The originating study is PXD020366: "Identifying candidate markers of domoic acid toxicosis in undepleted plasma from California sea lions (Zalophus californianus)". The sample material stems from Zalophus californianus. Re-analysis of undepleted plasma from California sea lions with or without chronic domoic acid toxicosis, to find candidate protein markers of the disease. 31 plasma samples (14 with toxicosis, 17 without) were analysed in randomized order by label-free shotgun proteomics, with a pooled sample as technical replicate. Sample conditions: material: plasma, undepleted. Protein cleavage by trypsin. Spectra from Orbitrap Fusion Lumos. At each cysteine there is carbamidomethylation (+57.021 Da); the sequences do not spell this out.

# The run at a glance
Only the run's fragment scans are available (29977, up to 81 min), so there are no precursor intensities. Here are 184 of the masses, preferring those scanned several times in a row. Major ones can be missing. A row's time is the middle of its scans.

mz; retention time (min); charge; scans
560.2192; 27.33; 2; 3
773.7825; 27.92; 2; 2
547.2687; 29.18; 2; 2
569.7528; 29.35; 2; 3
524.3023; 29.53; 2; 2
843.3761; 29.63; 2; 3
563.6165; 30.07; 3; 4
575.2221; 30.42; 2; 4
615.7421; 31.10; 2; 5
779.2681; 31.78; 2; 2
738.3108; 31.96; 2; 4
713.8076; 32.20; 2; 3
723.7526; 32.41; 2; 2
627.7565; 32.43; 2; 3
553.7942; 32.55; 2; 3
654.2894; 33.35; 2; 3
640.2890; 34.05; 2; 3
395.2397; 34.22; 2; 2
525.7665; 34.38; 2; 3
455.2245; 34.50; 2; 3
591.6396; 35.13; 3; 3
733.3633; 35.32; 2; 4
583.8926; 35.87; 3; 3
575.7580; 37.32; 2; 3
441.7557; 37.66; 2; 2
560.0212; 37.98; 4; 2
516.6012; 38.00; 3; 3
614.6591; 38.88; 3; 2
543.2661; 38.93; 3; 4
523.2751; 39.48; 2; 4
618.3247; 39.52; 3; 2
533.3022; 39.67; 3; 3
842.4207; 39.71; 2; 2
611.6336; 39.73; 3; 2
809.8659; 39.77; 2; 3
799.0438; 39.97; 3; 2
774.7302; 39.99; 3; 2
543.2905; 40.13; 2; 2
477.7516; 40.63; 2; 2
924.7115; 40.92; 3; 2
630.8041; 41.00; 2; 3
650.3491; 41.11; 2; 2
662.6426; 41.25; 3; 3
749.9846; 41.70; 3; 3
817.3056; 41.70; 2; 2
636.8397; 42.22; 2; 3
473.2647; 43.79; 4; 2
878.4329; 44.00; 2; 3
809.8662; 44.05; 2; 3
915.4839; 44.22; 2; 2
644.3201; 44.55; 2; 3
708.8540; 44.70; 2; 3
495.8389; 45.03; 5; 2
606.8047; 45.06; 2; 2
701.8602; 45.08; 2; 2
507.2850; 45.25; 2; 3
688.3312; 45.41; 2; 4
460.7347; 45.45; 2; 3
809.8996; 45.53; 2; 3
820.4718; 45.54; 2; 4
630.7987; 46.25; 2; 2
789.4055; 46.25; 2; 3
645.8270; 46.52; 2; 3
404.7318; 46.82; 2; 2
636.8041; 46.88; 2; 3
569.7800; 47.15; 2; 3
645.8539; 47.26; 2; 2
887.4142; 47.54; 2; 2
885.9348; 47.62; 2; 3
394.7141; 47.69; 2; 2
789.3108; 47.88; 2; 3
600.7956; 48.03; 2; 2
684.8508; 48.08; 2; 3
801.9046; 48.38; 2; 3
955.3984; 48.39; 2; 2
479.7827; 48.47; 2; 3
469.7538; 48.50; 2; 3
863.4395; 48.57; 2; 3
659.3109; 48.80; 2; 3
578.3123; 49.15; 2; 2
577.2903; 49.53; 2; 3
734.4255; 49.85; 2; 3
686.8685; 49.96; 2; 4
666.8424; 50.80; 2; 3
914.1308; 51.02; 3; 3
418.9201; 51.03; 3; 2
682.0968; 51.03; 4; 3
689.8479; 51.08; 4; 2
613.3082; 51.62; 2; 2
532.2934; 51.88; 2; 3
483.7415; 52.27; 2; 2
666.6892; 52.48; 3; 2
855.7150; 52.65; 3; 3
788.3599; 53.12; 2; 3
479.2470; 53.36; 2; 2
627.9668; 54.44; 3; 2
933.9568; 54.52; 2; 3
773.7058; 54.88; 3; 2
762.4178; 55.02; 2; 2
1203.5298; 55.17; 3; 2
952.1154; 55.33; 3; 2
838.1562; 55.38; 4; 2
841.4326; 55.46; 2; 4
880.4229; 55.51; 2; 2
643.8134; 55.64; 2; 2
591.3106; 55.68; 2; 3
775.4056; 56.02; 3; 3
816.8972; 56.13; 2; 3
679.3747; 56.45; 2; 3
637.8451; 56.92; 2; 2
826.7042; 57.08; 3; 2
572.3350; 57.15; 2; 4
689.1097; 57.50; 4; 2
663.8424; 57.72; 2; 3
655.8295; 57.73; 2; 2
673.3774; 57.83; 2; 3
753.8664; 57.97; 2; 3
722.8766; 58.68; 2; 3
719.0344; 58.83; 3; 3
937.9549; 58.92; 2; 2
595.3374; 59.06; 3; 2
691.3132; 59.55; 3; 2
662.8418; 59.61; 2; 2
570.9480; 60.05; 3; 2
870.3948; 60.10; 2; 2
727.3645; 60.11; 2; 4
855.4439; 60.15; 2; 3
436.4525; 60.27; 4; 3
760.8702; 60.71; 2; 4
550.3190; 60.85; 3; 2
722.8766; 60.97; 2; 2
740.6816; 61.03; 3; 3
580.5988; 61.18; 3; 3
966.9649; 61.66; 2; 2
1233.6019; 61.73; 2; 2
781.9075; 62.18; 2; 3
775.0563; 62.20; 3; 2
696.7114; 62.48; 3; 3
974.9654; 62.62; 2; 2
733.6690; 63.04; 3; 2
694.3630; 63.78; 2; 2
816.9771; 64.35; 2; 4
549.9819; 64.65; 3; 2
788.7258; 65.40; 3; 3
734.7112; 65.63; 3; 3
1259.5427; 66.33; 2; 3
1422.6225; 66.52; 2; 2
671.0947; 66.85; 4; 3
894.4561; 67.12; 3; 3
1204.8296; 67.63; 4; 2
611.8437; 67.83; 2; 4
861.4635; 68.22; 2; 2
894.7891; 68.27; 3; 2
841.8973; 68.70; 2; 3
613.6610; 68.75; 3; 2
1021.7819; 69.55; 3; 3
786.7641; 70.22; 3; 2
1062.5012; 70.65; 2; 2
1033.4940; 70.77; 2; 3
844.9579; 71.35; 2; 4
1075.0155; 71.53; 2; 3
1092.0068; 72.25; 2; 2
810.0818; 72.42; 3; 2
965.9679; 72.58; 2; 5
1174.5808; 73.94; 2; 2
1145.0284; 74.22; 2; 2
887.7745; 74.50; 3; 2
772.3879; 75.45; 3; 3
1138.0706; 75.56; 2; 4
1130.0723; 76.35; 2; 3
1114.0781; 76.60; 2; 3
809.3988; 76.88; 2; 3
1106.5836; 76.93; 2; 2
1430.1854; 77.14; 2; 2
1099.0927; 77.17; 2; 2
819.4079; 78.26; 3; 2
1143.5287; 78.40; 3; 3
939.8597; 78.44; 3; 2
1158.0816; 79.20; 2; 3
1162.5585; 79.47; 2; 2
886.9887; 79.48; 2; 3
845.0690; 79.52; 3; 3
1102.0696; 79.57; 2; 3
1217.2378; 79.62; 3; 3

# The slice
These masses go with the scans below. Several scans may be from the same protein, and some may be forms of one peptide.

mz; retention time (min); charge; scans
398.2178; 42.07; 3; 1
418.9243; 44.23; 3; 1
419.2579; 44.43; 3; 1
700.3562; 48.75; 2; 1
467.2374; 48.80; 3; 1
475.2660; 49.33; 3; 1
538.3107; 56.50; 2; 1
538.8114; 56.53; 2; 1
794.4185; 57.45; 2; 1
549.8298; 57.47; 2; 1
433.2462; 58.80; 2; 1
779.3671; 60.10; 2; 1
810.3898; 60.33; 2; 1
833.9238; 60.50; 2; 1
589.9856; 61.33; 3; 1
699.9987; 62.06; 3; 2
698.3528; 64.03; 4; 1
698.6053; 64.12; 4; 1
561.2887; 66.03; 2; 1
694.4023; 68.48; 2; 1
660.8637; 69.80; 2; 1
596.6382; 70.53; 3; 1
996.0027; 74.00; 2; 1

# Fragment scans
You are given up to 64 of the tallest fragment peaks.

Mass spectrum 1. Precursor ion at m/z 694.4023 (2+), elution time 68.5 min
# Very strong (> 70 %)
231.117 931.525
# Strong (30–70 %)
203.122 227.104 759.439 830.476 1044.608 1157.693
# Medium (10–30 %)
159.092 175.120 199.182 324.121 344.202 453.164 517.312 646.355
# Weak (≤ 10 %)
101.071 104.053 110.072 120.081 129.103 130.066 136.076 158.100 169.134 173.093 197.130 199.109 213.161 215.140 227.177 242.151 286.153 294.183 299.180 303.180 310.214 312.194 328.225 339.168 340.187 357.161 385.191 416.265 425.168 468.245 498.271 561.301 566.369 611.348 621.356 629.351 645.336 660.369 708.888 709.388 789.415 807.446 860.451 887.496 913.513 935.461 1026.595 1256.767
Assignment: MVIITALETIQR
Match confidence: almost certain, 99%
From: Apolipoprotein B-100 isoform X2 (APOB, A0A6J2F921)
Labelled peaks: 101.07 imm Q, 104.05 imm M, 173.09 int TA, 175.12 y1, 197.13 int IT-H2O, 199.18 int II-CO, 203.12 a2, 213.16 int VI, 215.14 int IT, 227.18 int II, 231.12 b2, 242.15 int IQ, 286.15 y2-NH3, 303.18 y2, 310.21 int IIT-H2O, 328.23 int IIT, 344.20 b3, 416.27 y3, 517.31 y4, 646.36 y5, 759.44 y6, 830.48 y7, 913.51 y8-H2O, 931.53 y8, 1026.60 y9-H2O, 1044.61 y9, 1157.69 y10, 1256.77 y11
Probably co-isolated: KRGPEEEHLGLLGPVIWAEVGDTIR, charge 4, m/z 693.63; its peaks: 561.30 y5, 660.37 y6, 789.42 y7, 860.45 y8

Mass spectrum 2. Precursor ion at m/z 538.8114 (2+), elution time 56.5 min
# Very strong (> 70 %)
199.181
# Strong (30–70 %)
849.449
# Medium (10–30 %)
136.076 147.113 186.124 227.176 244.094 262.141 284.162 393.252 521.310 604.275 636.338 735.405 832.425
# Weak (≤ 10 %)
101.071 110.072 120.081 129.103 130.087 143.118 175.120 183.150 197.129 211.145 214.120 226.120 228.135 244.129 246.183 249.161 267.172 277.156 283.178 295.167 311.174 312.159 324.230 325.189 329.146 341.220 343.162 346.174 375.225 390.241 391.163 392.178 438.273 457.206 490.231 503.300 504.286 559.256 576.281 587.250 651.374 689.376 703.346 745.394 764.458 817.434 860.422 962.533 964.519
Assignment: LINVDQFVK isolated at M+1
Match confidence: almost certain, 99%
From: Apolipoprotein B-100 isoform X2 (APOB, A0A6J2F921)
Labelled peaks: 101.07 imm Q, 120.08 imm F, 129.10 y1-H2O, 130.09 y1-NH3, 147.11 y1, 186.12 int NV-CO, 199.18 a2, 214.12 int NV, 227.18 b2, 228.14 int IN, 244.09 int DQ, 246.18 y2, 329.15 int NVD, 341.22 b3, 343.16 int VDQ, 391.16 int DQF, 393.25 y3, 457.21 int NVDQ, 490.23 int VDQF, 503.30 y4-H2O, 504.29 y4-NH3, 521.31 y4, 636.34 y5, 735.41 y6, 832.43 y7-NH3, 849.45 y7, 962.53 y8

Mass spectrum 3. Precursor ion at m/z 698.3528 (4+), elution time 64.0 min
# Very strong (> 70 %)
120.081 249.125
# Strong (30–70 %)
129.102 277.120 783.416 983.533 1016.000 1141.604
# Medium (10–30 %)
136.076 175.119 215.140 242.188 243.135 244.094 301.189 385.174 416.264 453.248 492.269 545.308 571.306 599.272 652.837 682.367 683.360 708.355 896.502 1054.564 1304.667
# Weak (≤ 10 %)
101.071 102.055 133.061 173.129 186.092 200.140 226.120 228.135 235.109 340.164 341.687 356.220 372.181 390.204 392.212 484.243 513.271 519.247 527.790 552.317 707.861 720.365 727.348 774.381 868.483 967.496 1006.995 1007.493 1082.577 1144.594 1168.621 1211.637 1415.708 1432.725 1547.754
Assignment: FELELKPTGEVDQYSASITHELQR
Match confidence: almost certain, 99%
From: Apolipoprotein B-100 isoform X2 (APOB, A0A6J2F921)
Labelled peaks: 101.07 imm Q, 102.06 imm E, 120.08 imm F, 136.08 imm Y, 175.12 y1, 215.14 int IT, 242.19 int LK, 243.14 int EL, 244.09 int DQ, 249.13 a2, 277.12 b2, 341.69 y5 2+, 356.22 int LEL, 372.18 int ELE, 385.17 int PTGE, 390.20 b3, 392.21 y6 2+, 416.26 y3, 484.24 int PTGEV, 492.27 y8 2+, 519.25 b4, 527.79 y9 2+, 545.31 y4, 571.31 y10 2+, 599.27 int PTGEVD, 652.84 y11 2+, 682.37 y5, 707.86 y12-H2O 2+, 708.36 y12-NH3 2+, 720.37 y19 3+, 774.38 y13 2+, 783.42 y6, 896.50 y7, 983.53 y8, 1007.00 y18-H2O 2+, 1007.49 y18-NH3 2+, 1016.00 y18 2+, 1054.56 y9, 1141.60 y10, 1144.59 b10, 1304.67 y11, 1415.71 y12-NH3, 1432.73 y12, 1547.75 y13

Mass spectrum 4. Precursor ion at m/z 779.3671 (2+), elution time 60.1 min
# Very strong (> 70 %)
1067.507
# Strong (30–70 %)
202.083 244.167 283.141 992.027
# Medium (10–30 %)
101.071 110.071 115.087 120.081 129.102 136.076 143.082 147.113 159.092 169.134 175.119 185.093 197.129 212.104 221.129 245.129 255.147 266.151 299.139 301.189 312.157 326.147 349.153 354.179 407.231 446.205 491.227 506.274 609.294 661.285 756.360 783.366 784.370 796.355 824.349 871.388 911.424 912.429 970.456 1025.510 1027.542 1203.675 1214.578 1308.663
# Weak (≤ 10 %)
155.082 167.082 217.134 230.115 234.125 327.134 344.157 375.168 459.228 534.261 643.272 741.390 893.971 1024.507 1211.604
Assignment: AASNFPVDFSDYPK
Match confidence: almost certain, 99%
From: Apolipoprotein B-100 isoform X2 (APOB, A0A6J2F921)
Labelled peaks: 115.09 a2, 120.08 imm F, 129.10 y1-H2O, 136.08 imm Y, 143.08 b2, 147.11 y1, 212.10 b3-H2O, 230.12 b3, 244.17 y2, 312.16 int PVD, 326.15 b4-H2O, 327.13 b4-NH3, 344.16 b4, 349.15 int SNF, 407.23 y3, 446.21 int SNFP, 459.23 int FPVD, 491.23 b5, 534.26 y9 2+, 609.29 y5, 661.29 int PVDFSD, 756.36 y6, 784.37 b8-H2O, 871.39 y7, 970.46 y8, 1067.51 y9, 1214.58 y10

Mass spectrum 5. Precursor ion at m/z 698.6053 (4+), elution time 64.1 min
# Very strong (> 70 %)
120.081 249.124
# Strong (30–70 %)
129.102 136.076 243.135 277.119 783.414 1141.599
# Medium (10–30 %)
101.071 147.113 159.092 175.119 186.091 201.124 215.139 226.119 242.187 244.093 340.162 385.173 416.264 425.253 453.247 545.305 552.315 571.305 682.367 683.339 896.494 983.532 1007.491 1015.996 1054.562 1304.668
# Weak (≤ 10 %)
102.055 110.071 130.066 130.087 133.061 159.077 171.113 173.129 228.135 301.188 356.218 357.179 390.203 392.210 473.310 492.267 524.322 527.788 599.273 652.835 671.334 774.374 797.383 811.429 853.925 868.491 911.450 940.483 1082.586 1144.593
Assignment: FELELKPTGEVDQYSASITHELQR isolated at M+1
Match confidence: almost certain, 99%
From: Apolipoprotein B-100 isoform X2 (APOB, A0A6J2F921)
Labelled peaks: 101.07 imm Q, 102.06 imm E, 110.07 imm H, 120.08 imm F, 136.08 imm Y, 159.08 int TG, 173.13 int SI-CO, 175.12 y1, 201.12 int SI, 215.14 int IT, 242.19 int LK, 243.14 int EL, 244.09 int DQ, 249.12 a2, 277.12 b2, 356.22 int LEL, 385.17 int PTGE, 390.20 b3, 392.21 y6 2+, 416.26 y3, 492.27 y8 2+, 527.79 y9 2+, 545.31 y4, 571.31 y10 2+, 599.27 int PTGEVD, 652.84 y11 2+, 671.33 b12-NH3 2+, 682.37 y5, 774.37 y13 2+, 783.41 y6, 896.49 y7, 983.53 y8, 1007.49 y18-NH3 2+, 1016.00 y18 2+, 1054.56 y9, 1141.60 y10, 1144.59 b10, 1304.67 y11

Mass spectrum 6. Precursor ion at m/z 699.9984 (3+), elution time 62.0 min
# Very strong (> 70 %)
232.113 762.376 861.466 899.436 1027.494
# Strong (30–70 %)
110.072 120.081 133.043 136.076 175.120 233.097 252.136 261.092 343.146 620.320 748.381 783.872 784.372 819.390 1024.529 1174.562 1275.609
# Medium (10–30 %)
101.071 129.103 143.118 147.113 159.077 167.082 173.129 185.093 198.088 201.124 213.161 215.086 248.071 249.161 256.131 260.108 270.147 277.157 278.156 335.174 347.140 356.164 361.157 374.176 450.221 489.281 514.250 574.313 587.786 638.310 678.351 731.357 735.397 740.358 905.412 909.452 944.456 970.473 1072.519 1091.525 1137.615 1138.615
Assignment: TGIQMNTNFFHETGLEMK
Match confidence: highly likely, 90%
From: Apolipoprotein B-100 isoform X2 (APOB, A0A6J2F921)
Labelled peaks: 101.07 imm Q, 110.07 imm H, 120.08 imm F, 129.10 y1-H2O, 147.11 y1, 159.08 b2, 252.14 y4-NH3 2+, 278.16 y2, 678.35 y6, 784.37 y13 2+, 905.41 y15-NH3 2+, 944.46 y8, 970.47 y16 2+, 1091.53 y9

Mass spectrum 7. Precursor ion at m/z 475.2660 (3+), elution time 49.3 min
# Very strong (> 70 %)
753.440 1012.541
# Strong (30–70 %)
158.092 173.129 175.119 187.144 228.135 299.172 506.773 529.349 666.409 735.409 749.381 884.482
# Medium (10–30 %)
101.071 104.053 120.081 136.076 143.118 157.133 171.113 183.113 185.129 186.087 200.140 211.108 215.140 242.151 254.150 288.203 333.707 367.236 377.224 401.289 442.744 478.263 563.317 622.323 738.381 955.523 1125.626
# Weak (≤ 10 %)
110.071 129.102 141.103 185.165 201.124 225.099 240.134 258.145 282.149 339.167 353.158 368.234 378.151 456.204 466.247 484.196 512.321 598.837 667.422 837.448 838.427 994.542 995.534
Assignment: INALGAMSHQLIR
Match confidence: almost certain, 99%
From: Apolipoprotein B-100 isoform X2 (APOB, A0A6J2F921)
Labelled peaks: 101.07 imm Q, 104.05 imm M, 110.07 imm H, 143.12 int LG-CO, 157.13 int AL-CO, 158.09 y1-NH3, 171.11 int LG, 175.12 y1, 185.13 int AL, 186.09 int NA, 200.14 a2, 211.11 b2-NH3, 225.10 int SH, 228.14 b2, 242.15 int QL, 282.15 b3-NH3, 288.20 y2, 299.17 b3, 333.71 y5 2+, 353.16 int SHQ, 377.22 y6 2+, 401.29 y3, 442.74 y7 2+, 478.26 y8 2+, 484.20 int MSHQ, 506.77 y9 2+, 512.32 y4-NH3, 529.35 y4, 563.32 y10 2+, 598.84 y11 2+, 666.41 y5, 753.44 y6, 884.48 y7, 955.52 y8, 1012.54 y9, 1125.63 y10

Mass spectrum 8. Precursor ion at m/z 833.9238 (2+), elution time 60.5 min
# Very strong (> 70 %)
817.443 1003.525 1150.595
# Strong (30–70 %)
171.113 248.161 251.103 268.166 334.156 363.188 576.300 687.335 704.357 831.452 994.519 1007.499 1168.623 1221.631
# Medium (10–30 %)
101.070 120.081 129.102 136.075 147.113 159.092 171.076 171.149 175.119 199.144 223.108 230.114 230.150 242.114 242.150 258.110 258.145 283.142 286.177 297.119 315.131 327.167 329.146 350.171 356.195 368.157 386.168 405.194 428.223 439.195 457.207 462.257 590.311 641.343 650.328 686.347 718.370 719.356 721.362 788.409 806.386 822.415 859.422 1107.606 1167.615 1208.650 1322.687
Assignment: IGSSTAFWIQNVDTK
Match confidence: almost certain, 99%
From: Apolipoprotein B-100 isoform X2 (APOB, A0A6J2F921)
Labelled peaks: 101.07 imm Q, 120.08 imm F, 129.10 y1-H2O, 147.11 y1, 159.09 imm W, 171.11 b2, 230.15 a3, 242.15 int IQ, 248.16 y2, 258.15 b3, 327.17 b4-H2O, 329.15 int NVD, 334.16 int FW, 356.20 int IQN, 363.19 y3, 405.19 int AFW, 457.21 int QNVD, 462.26 y4, 576.30 y5, 686.35 y6-H2O, 687.34 y6-NH3, 704.36 y6, 817.44 y7, 1003.53 y8, 1150.60 y9, 1221.63 y10, 1322.69 y11

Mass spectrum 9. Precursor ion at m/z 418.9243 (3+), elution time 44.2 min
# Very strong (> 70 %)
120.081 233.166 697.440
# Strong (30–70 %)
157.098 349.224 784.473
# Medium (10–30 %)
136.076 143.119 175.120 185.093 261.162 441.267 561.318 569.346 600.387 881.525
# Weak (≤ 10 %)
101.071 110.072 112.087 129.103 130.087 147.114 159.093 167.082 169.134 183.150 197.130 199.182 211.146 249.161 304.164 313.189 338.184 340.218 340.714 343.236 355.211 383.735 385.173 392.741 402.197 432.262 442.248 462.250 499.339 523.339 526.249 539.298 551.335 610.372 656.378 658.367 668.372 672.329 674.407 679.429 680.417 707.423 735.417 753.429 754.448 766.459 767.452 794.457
Assignment: FIIPSPTRPVK
Match confidence: almost certain, 99%
From: Apolipoprotein B-100 isoform X2 (APOB, A0A6J2F921)
Labelled peaks: 112.09 imm R-NH3, 120.08 imm F, 129.10 y1-H2O, 130.09 y1-NH3, 147.11 y1, 157.10 int PS-CO, 167.08 int PS-H2O, 169.13 int PV-CO, 183.15 int IP-CO, 185.09 int PS, 197.13 int PV, 211.15 int IP, 233.17 a2, 261.16 b2, 340.22 y6-H2O 2+, 340.71 y6-NH3 2+, 343.24 y3, 349.22 y6 2+, 355.21 int PTR, 383.74 y7-H2O 2+, 392.74 y7 2+, 432.26 y8-H2O 2+, 441.27 y8 2+, 499.34 y4, 539.30 int PSPTR, 551.34 int PTRPV, 600.39 y5, 679.43 y6-H2O, 680.42 y6-NH3, 697.44 y6, 766.46 y7-H2O, 767.45 y7-NH3, 784.47 y7, 881.53 y8

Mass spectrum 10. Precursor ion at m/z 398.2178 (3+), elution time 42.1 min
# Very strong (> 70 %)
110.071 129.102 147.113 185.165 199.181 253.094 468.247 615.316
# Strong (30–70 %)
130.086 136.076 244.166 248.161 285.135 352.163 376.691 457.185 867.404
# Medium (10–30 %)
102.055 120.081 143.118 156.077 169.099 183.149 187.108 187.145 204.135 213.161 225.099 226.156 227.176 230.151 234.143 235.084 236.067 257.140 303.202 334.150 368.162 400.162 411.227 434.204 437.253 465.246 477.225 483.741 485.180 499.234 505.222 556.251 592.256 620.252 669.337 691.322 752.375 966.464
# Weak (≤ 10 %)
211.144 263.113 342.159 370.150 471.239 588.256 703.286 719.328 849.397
Assignment: ILVDHFGYTK
Match confidence: almost certain, 99%
From: Apolipoprotein B-100 isoform X2 (APOB, A0A6J2F921)
Labelled peaks: 110.07 imm H, 120.08 imm F, 129.10 y1-H2O, 130.09 y1-NH3, 136.08 imm Y, 147.11 y1, 185.17 int LV-CO, 199.18 a2, 213.16 int LV, 225.10 int DH-CO, 227.18 b2, 230.15 y2-H2O, 248.16 y2, 253.09 int DH, 257.14 int HF-CO, 285.14 int HF, 342.16 int HFG, 352.16 int VDH, 368.16 int FGY, 376.69 y6 2+, 400.16 int DHF, 411.23 y3, 434.20 y7 2+, 457.19 int DHFG, 465.25 int LVDH, 468.25 y4, 483.74 y8 2+, 499.23 int VDHF, 505.22 int HFGY, 615.32 y5, 752.38 y6, 849.40 y7-H2O, 867.40 y7, 966.46 y8

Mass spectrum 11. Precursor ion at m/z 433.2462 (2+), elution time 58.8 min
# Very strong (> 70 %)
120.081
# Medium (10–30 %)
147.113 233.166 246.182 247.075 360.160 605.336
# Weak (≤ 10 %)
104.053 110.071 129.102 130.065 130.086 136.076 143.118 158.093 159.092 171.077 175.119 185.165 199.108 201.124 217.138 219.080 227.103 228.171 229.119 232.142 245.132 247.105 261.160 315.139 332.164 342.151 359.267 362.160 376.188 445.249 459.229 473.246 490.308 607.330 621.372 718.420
Assignment: FLDMLVK
Match confidence: almost certain, 99%
From: Apolipoprotein B-100 isoform X2 (APOB, A0A6J2F921)
Labelled peaks: 104.05 imm M, 120.08 imm F, 129.10 y1-H2O, 130.09 y1-NH3, 147.11 y1, 201.12 int LD-CO, 217.14 int ML-CO, 219.08 int DM-CO, 228.17 y2-H2O, 229.12 int LD, 233.17 a2, 245.13 int ML, 246.18 y2, 247.08 int DM, 261.16 b2, 359.27 y3, 360.16 int LDM, 376.19 b3, 459.23 int DMLV, 473.25 int LDML, 490.31 y4, 605.34 y5, 718.42 y6

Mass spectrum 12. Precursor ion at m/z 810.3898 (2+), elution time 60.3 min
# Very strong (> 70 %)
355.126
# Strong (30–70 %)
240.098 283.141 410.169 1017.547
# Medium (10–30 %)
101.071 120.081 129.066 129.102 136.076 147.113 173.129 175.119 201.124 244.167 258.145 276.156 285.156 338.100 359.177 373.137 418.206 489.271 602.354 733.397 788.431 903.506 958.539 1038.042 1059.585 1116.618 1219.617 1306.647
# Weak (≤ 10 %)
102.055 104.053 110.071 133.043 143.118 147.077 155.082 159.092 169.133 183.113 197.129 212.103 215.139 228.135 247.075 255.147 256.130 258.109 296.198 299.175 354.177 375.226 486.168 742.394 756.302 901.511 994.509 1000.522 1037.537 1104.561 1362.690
Assignment: EQDMVNGIMLNVEK
Match confidence: almost certain, 99%
From: Apolipoprotein B-100 isoform X2 (APOB, A0A6J2F921)
Labelled peaks: 101.07 imm Q, 102.06 a1, 104.05 imm M, 129.10 y1-H2O, 147.11 y1, 228.14 int LN, 240.10 b2-H2O, 247.08 int DM, 258.11 b2, 258.15 y2-H2O, 276.16 y2, 285.16 int NGI, 355.13 b3-H2O, 359.18 int MLN, 373.14 b3, 375.23 y3, 486.17 b4-H2O, 489.27 y4, 602.35 y5, 733.40 y6, 756.30 b7-H2O, 903.51 y8, 1000.52 y9-NH3, 1017.55 y9, 1116.62 y10, 1362.69 y12

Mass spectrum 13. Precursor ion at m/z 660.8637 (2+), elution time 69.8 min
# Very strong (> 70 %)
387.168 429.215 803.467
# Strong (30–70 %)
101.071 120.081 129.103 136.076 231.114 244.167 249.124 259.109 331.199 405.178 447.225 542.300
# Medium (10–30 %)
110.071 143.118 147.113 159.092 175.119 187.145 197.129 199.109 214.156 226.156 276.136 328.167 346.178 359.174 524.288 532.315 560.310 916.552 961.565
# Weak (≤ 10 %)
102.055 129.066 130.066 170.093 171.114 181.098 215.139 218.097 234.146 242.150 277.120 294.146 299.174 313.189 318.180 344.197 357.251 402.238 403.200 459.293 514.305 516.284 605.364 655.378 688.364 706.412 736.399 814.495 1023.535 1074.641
Assignment: EFQIPTFTIPK
Match confidence: almost certain, 99%
From: Apolipoprotein B-100 isoform X2 (APOB, A0A6J2F921)
Labelled peaks: 101.07 imm Q, 102.06 a1, 120.08 imm F, 129.10 y1-H2O, 147.11 y1, 226.16 y2-H2O, 244.17 y2, 249.12 a2, 259.11 b2-H2O, 277.12 b2, 328.17 int PTF-H2O, 346.18 int PTF, 357.25 y3, 387.17 b3-H2O, 402.24 y7 2+, 405.18 b3, 447.23 int PTFT, 560.31 int PTFTI, 605.36 y5, 706.41 y6, 803.47 y7, 916.55 y8

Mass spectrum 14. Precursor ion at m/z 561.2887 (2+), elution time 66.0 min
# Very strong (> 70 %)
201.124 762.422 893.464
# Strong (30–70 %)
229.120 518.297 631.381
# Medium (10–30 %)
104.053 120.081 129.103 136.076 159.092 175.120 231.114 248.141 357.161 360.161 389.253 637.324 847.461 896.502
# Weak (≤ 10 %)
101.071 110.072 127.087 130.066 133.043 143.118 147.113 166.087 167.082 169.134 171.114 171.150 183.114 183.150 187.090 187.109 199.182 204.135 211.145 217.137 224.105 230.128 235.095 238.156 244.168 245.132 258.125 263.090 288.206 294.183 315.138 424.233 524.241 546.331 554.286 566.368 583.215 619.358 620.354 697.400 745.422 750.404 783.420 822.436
Assignment: DLMMLETIR
Match confidence: almost certain, 99%
From: Apolipoprotein B-100 isoform X2 (APOB, A0A6J2F921)
Labelled peaks: 104.05 imm M, 175.12 y1, 201.12 a2, 217.14 int LM-CO, 229.12 b2, 235.10 int MM-CO, 245.13 int LM, 263.09 int MM, 288.21 y2, 360.16 b3, 389.25 y3, 518.30 y4, 631.38 y5, 762.42 y6, 893.46 y7
Probably co-isolated: QFPILDDFK, charge 2, m/z 561.79; its peaks: 147.11 y1, 294.18 y2, 524.24 y4, 637.32 y5, 750.40 y6, 847.46 y7

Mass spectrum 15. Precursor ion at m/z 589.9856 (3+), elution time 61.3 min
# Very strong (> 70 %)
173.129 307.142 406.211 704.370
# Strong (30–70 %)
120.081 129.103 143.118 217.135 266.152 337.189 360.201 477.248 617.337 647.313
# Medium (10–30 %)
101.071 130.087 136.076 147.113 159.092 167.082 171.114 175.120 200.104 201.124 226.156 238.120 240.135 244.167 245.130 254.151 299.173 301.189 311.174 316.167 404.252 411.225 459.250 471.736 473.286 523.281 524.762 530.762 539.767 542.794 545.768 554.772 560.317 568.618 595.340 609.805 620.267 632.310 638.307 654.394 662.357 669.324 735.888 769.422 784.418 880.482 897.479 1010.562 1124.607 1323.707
Assignment: SLPFAQNLQDHLSGLK
Match confidence: almost certain, 99%
From: Apolipoprotein B-100 isoform X2 (APOB, A0A6J2F921)
Labelled peaks: 101.07 imm Q, 120.08 imm F, 129.10 y1-H2O, 130.09 y1-NH3, 147.11 y1, 173.13 a2, 201.12 b2, 316.17 int PFA, 404.25 y4, 523.28 y14 3+, 654.39 y6, 662.36 y12 2+, 735.89 y13 2+, 769.42 y7, 784.42 y14 2+, 897.48 y8, 1010.56 y9, 1124.61 y10, 1323.71 y12

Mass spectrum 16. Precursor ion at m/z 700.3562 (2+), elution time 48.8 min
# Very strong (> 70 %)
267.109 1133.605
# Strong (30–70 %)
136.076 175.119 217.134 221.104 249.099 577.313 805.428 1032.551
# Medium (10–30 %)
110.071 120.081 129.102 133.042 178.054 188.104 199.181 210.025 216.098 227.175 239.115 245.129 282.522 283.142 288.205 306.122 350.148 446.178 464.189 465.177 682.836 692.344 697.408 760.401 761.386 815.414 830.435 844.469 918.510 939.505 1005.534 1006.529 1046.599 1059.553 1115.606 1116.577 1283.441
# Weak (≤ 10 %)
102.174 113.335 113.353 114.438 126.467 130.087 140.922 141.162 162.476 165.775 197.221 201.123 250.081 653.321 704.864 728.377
Assignment: EHTNIIDTLGMR
Match confidence: almost certain, 99%
From: Apolipoprotein B-100 isoform X2 (APOB, A0A6J2F921)
Labelled peaks: 110.07 imm H, 175.12 y1, 188.10 int TN-CO, 199.18 int II-CO, 216.10 int TN, 227.18 int II, 239.12 a2, 249.10 b2-H2O, 267.11 b2, 350.15 b3-H2O, 464.19 b4-H2O, 465.18 b4-NH3, 577.31 y5, 692.34 y6, 805.43 y7, 918.51 y8, 1032.55 y9, 1116.58 y10-NH3, 1133.61 y10

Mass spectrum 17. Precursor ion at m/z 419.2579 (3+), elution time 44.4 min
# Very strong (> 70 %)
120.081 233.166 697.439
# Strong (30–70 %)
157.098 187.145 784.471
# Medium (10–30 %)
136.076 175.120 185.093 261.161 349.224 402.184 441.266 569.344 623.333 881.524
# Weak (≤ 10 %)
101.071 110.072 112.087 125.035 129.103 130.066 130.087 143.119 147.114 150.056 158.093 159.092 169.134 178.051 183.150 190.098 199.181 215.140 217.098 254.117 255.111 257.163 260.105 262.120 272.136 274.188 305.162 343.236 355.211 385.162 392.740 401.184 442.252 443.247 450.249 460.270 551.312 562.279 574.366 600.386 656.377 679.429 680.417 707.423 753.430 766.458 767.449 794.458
Assignment: FIIPSPTRPVK isolated at M+1
Match confidence: almost certain, 99%
From: Apolipoprotein B-100 isoform X2 (APOB, A0A6J2F921)
Labelled peaks: 112.09 imm R-NH3, 120.08 imm F, 129.10 y1-H2O, 130.09 y1-NH3, 147.11 y1, 157.10 int PS-CO, 185.09 int PS, 233.17 a2, 261.16 b2, 343.24 y3, 349.22 y6 2+, 355.21 int PTR, 392.74 y7 2+, 441.27 y8 2+, 600.39 y5, 679.43 y6-H2O, 680.42 y6-NH3, 697.44 y6, 766.46 y7-H2O, 767.45 y7-NH3, 784.47 y7, 881.52 y8

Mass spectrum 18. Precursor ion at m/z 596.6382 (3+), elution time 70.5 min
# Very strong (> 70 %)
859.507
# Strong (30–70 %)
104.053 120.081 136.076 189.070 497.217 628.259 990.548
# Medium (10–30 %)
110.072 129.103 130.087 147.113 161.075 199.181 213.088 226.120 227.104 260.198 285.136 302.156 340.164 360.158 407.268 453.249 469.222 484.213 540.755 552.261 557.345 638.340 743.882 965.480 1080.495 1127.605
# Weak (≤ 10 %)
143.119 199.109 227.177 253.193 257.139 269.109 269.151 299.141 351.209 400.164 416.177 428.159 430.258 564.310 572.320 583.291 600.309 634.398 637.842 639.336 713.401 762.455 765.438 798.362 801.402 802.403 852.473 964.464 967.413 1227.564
Assignment: MGLPDFHMPQNLFLK
Match confidence: almost certain, 99%
From: Apolipoprotein B-100 isoform X2 (APOB, A0A6J2F921)
Labelled peaks: 104.05 imm M, 110.07 imm H, 120.08 imm F, 129.10 y1-H2O, 130.09 y1-NH3, 147.11 y1, 161.08 a2, 189.07 b2, 213.09 int PD, 226.12 int PQ, 257.14 int FH-CO, 260.20 y2, 269.11 int HM, 285.14 int FH, 302.16 b3, 340.16 int PQN, 360.16 int PDF, 400.16 int DFH, 407.27 y3, 416.18 int FHM, 430.26 y7 2+, 453.25 int PQNL, 497.22 int PDFH, 564.31 y9 2+, 628.26 int PDFHM, 634.40 y5, 637.84 y10 2+, 638.34 y10 2+ isotope, 713.40 int PQNLFL, 743.88 y12 2+, 762.46 y6, 798.36 b7, 859.51 y7, 990.55 y8, 1127.61 y9

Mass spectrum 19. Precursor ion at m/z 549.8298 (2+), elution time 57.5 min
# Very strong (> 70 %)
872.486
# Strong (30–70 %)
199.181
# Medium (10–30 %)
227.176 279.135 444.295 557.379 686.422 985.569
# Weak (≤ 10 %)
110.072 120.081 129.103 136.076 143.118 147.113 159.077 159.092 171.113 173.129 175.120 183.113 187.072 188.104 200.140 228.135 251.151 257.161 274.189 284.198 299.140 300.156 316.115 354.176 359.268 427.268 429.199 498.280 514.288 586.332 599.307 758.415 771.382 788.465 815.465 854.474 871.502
Assignment: ILGEELGLVR
Match confidence: almost certain, 99%
From: Apolipoprotein B-100 isoform X2 (APOB, A0A6J2F921)
Labelled peaks: 143.12 int LG-CO, 159.08 int GE-CO, 171.11 int LG, 175.12 y1, 187.07 int GE, 199.18 a2, 227.18 b2, 257.16 y2-NH3, 274.19 y2, 284.20 b3, 300.16 int LGE, 316.12 int GEE, 427.27 y4-NH3, 429.20 int LGEE, 444.30 y4, 557.38 y5, 686.42 y6, 815.47 y7, 854.47 y8-H2O, 872.49 y8, 985.57 y9

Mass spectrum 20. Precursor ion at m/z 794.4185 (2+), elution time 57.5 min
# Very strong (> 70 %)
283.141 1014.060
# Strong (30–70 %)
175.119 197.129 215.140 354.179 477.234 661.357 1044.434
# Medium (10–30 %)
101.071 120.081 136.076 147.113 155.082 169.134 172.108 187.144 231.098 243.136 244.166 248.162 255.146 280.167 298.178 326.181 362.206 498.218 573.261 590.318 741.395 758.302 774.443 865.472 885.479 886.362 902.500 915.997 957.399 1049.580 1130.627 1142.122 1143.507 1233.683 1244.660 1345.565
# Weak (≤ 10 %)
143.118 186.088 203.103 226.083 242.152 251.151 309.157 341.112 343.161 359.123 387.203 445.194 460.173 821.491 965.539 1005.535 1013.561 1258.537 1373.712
Assignment: ITENDLQIALDNTK
Match confidence: almost certain, 99%
From: Apolipoprotein B-100 isoform X2 (APOB, A0A6J2F921)
Labelled peaks: 101.07 imm Q, 147.11 y1, 187.14 a2, 197.13 b2-H2O, 215.14 b2, 248.16 y2, 341.11 int END-H2O, 343.16 int NDL, 359.12 int END, 362.21 y3, 460.17 int TEND, 477.23 y4, 573.26 b5, 590.32 y5, 661.36 y6, 774.44 y7, 885.48 y8-NH3, 902.50 y8, 1130.63 y10, 1244.66 y11, 1373.71 y12
Probably co-isolated: LESDVSAQMEYCR, charge 2, m/z 794.34; its peaks: 175.12 y1, 243.14 b2, 445.19 b4, 498.22 y3, 758.30 y5, 886.36 y6, 957.40 y7, 1044.43 y8, 1143.51 y9, 1258.54 y10, 1345.57 y11

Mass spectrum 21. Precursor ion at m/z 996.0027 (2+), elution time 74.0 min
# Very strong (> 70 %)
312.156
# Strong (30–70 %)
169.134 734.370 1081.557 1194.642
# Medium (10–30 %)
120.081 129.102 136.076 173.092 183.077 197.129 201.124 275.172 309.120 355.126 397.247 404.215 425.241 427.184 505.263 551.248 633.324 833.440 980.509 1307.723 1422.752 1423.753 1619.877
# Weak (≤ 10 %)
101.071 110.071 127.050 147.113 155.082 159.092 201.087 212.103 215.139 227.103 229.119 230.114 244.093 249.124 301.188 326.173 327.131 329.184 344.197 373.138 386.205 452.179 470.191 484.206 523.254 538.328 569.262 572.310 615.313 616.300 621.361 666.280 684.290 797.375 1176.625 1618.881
Assignment: EAGDPVDILTFVTQTEGAK
Match confidence: almost certain, 99%
From: Apolipoprotein B-100 isoform X2 (APOB, A0A6J2F921)
Labelled peaks: 101.07 imm Q, 120.08 imm F, 129.10 y1-H2O, 147.11 y1, 169.13 int PV-CO, 173.09 a2, 183.08 b2-H2O, 197.13 int PV, 201.09 b2, 201.12 y2-NH3, 215.14 int LT, 229.12 int DI, 230.11 a3, 244.09 int AGD, 249.12 int TF, 275.17 y3, 312.16 int DPV, 329.18 int VTQ, 355.13 b4-H2O, 373.14 b4, 386.21 y4-H2O, 404.22 y4, 425.24 int PVDI, 427.18 int DPVD, 452.18 b5-H2O, 470.19 b5, 505.26 y5, 538.33 int PVDIL, 551.25 b6-H2O, 569.26 b6, 615.31 y6-H2O, 616.30 y6-NH3, 633.32 y6, 666.28 b7-H2O, 684.29 b7, 734.37 y7, 797.38 b8, 833.44 y8, 980.51 y9, 1081.56 y10, 1176.63 y11-H2O, 1194.64 y11, 1307.72 y12, 1422.75 y13, 1423.75 y13 isotope, 1618.88 y15, 1619.88 y15 isotope

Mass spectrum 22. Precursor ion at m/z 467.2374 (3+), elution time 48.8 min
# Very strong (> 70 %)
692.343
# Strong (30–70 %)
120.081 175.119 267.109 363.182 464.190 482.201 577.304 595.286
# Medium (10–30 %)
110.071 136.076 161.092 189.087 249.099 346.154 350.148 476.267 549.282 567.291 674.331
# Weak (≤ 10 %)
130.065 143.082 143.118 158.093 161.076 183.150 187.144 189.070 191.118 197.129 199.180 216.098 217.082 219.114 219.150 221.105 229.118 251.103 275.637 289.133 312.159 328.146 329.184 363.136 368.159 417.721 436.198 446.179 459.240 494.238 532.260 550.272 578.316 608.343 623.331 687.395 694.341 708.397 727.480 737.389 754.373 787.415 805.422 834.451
Same neutral mass as scan 16, at another charge and at about the same time. Recurring here: that scan's b2, y1, y6 and y7.
Assignment: EHTNIIDTLGMR
Match confidence: almost certain, 99%
From: Apolipoprotein B-100 isoform X2 (APOB, A0A6J2F921)
Labelled peaks: 110.07 imm H, 158.09 y1-NH3, 161.08 int GM-CO, 175.12 y1, 189.07 int GM, 189.09 int DT-CO, 216.10 int TN, 217.08 int DT, 229.12 int ID, 249.10 b2-H2O, 267.11 b2, 289.13 y2-NH3, 329.18 int TNI, 346.15 y3-NH3, 350.15 b3-H2O, 363.18 y3, 368.16 b3, 459.24 y4-NH3, 464.19 b4-H2O, 476.27 y4, 482.20 b4, 567.29 a5, 595.29 b5, 674.33 y6-H2O, 692.34 y6, 787.42 y7-H2O, 805.42 y7

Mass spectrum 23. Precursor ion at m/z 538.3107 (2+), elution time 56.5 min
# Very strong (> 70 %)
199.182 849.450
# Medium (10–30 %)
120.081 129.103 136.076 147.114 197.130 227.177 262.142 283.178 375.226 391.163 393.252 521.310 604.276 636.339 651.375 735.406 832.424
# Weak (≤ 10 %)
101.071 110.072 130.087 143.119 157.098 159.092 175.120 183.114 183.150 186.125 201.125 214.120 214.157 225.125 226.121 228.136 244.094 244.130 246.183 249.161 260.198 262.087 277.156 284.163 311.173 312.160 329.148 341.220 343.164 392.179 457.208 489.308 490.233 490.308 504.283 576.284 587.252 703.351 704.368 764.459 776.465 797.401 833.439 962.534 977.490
Assignment: LINVDQFVK
Match confidence: almost certain, 99%
From: Apolipoprotein B-100 isoform X2 (APOB, A0A6J2F921)
Labelled peaks: 101.07 imm Q, 120.08 imm F, 129.10 y1-H2O, 130.09 y1-NH3, 147.11 y1, 186.13 int NV-CO, 199.18 a2, 214.12 int NV, 227.18 b2, 228.14 int IN, 244.09 int DQ, 246.18 y2, 329.15 int NVD, 341.22 b3, 343.16 int VDQ, 391.16 int DQF, 393.25 y3, 457.21 int NVDQ, 490.23 int VDQF, 504.28 y4-NH3, 521.31 y4, 636.34 y5, 735.41 y6, 832.42 y7-NH3, 849.45 y7, 962.53 y8

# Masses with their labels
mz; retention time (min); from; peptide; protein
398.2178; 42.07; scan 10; ILVDHFGYTK; APOB
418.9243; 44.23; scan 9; FIIPSPTRPVK; APOB
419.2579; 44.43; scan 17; FIIPSPTRPVK isolated at M+1; APOB
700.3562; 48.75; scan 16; EHTNIIDTLGMR; APOB
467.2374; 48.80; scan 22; EHTNIIDTLGMR; APOB
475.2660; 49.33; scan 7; INALGAMSHQLIR; APOB
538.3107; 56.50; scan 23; LINVDQFVK; APOB
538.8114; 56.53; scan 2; LINVDQFVK isolated at M+1; APOB
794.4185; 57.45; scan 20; ITENDLQIALDNTK; APOB
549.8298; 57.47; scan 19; ILGEELGLVR; APOB
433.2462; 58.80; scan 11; FLDMLVK; APOB
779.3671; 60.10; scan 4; AASNFPVDFSDYPK; APOB
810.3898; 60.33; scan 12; EQDMVNGIMLNVEK; APOB
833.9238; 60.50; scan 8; IGSSTAFWIQNVDTK; APOB
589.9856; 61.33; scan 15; SLPFAQNLQDHLSGLK; APOB
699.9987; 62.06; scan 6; TGIQMNTNFFHETGLEMK; APOB
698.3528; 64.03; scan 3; FELELKPTGEVDQYSASITHELQR; APOB
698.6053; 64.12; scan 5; FELELKPTGEVDQYSASITHELQR isolated at M+1; APOB
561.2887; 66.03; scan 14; DLMMLETIR; APOB
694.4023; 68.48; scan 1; MVIITALETIQR; APOB
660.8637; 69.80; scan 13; EFQIPTFTIPK; APOB
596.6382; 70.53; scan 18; MGLPDFHMPQNLFLK; APOB
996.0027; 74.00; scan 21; EAGDPVDILTFVTQTEGAK; APOB

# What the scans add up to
- Scans 1, 2, 3, 4, 5, 6, 7, 8, 9, 10, 11, 12, 13, 14, 15, 16, 17, 18, 19, 20, 21, 22 and 23: 19 peptides of Apolipoprotein B-100 isoform X2 (APOB, A0A6J2F921). These scans cover residues 729-738, 743-756, 775-784, 893-910, 920-930, 997-1039, 1185-1198, 1240-1255, 1262-1276, 1305-1313, 1330-1340, 2028-2039, 2082-2093, 2097-2105, 2147-2160, 2237-2251, 2321-2333 and 2406-2412 of its 4434 residues.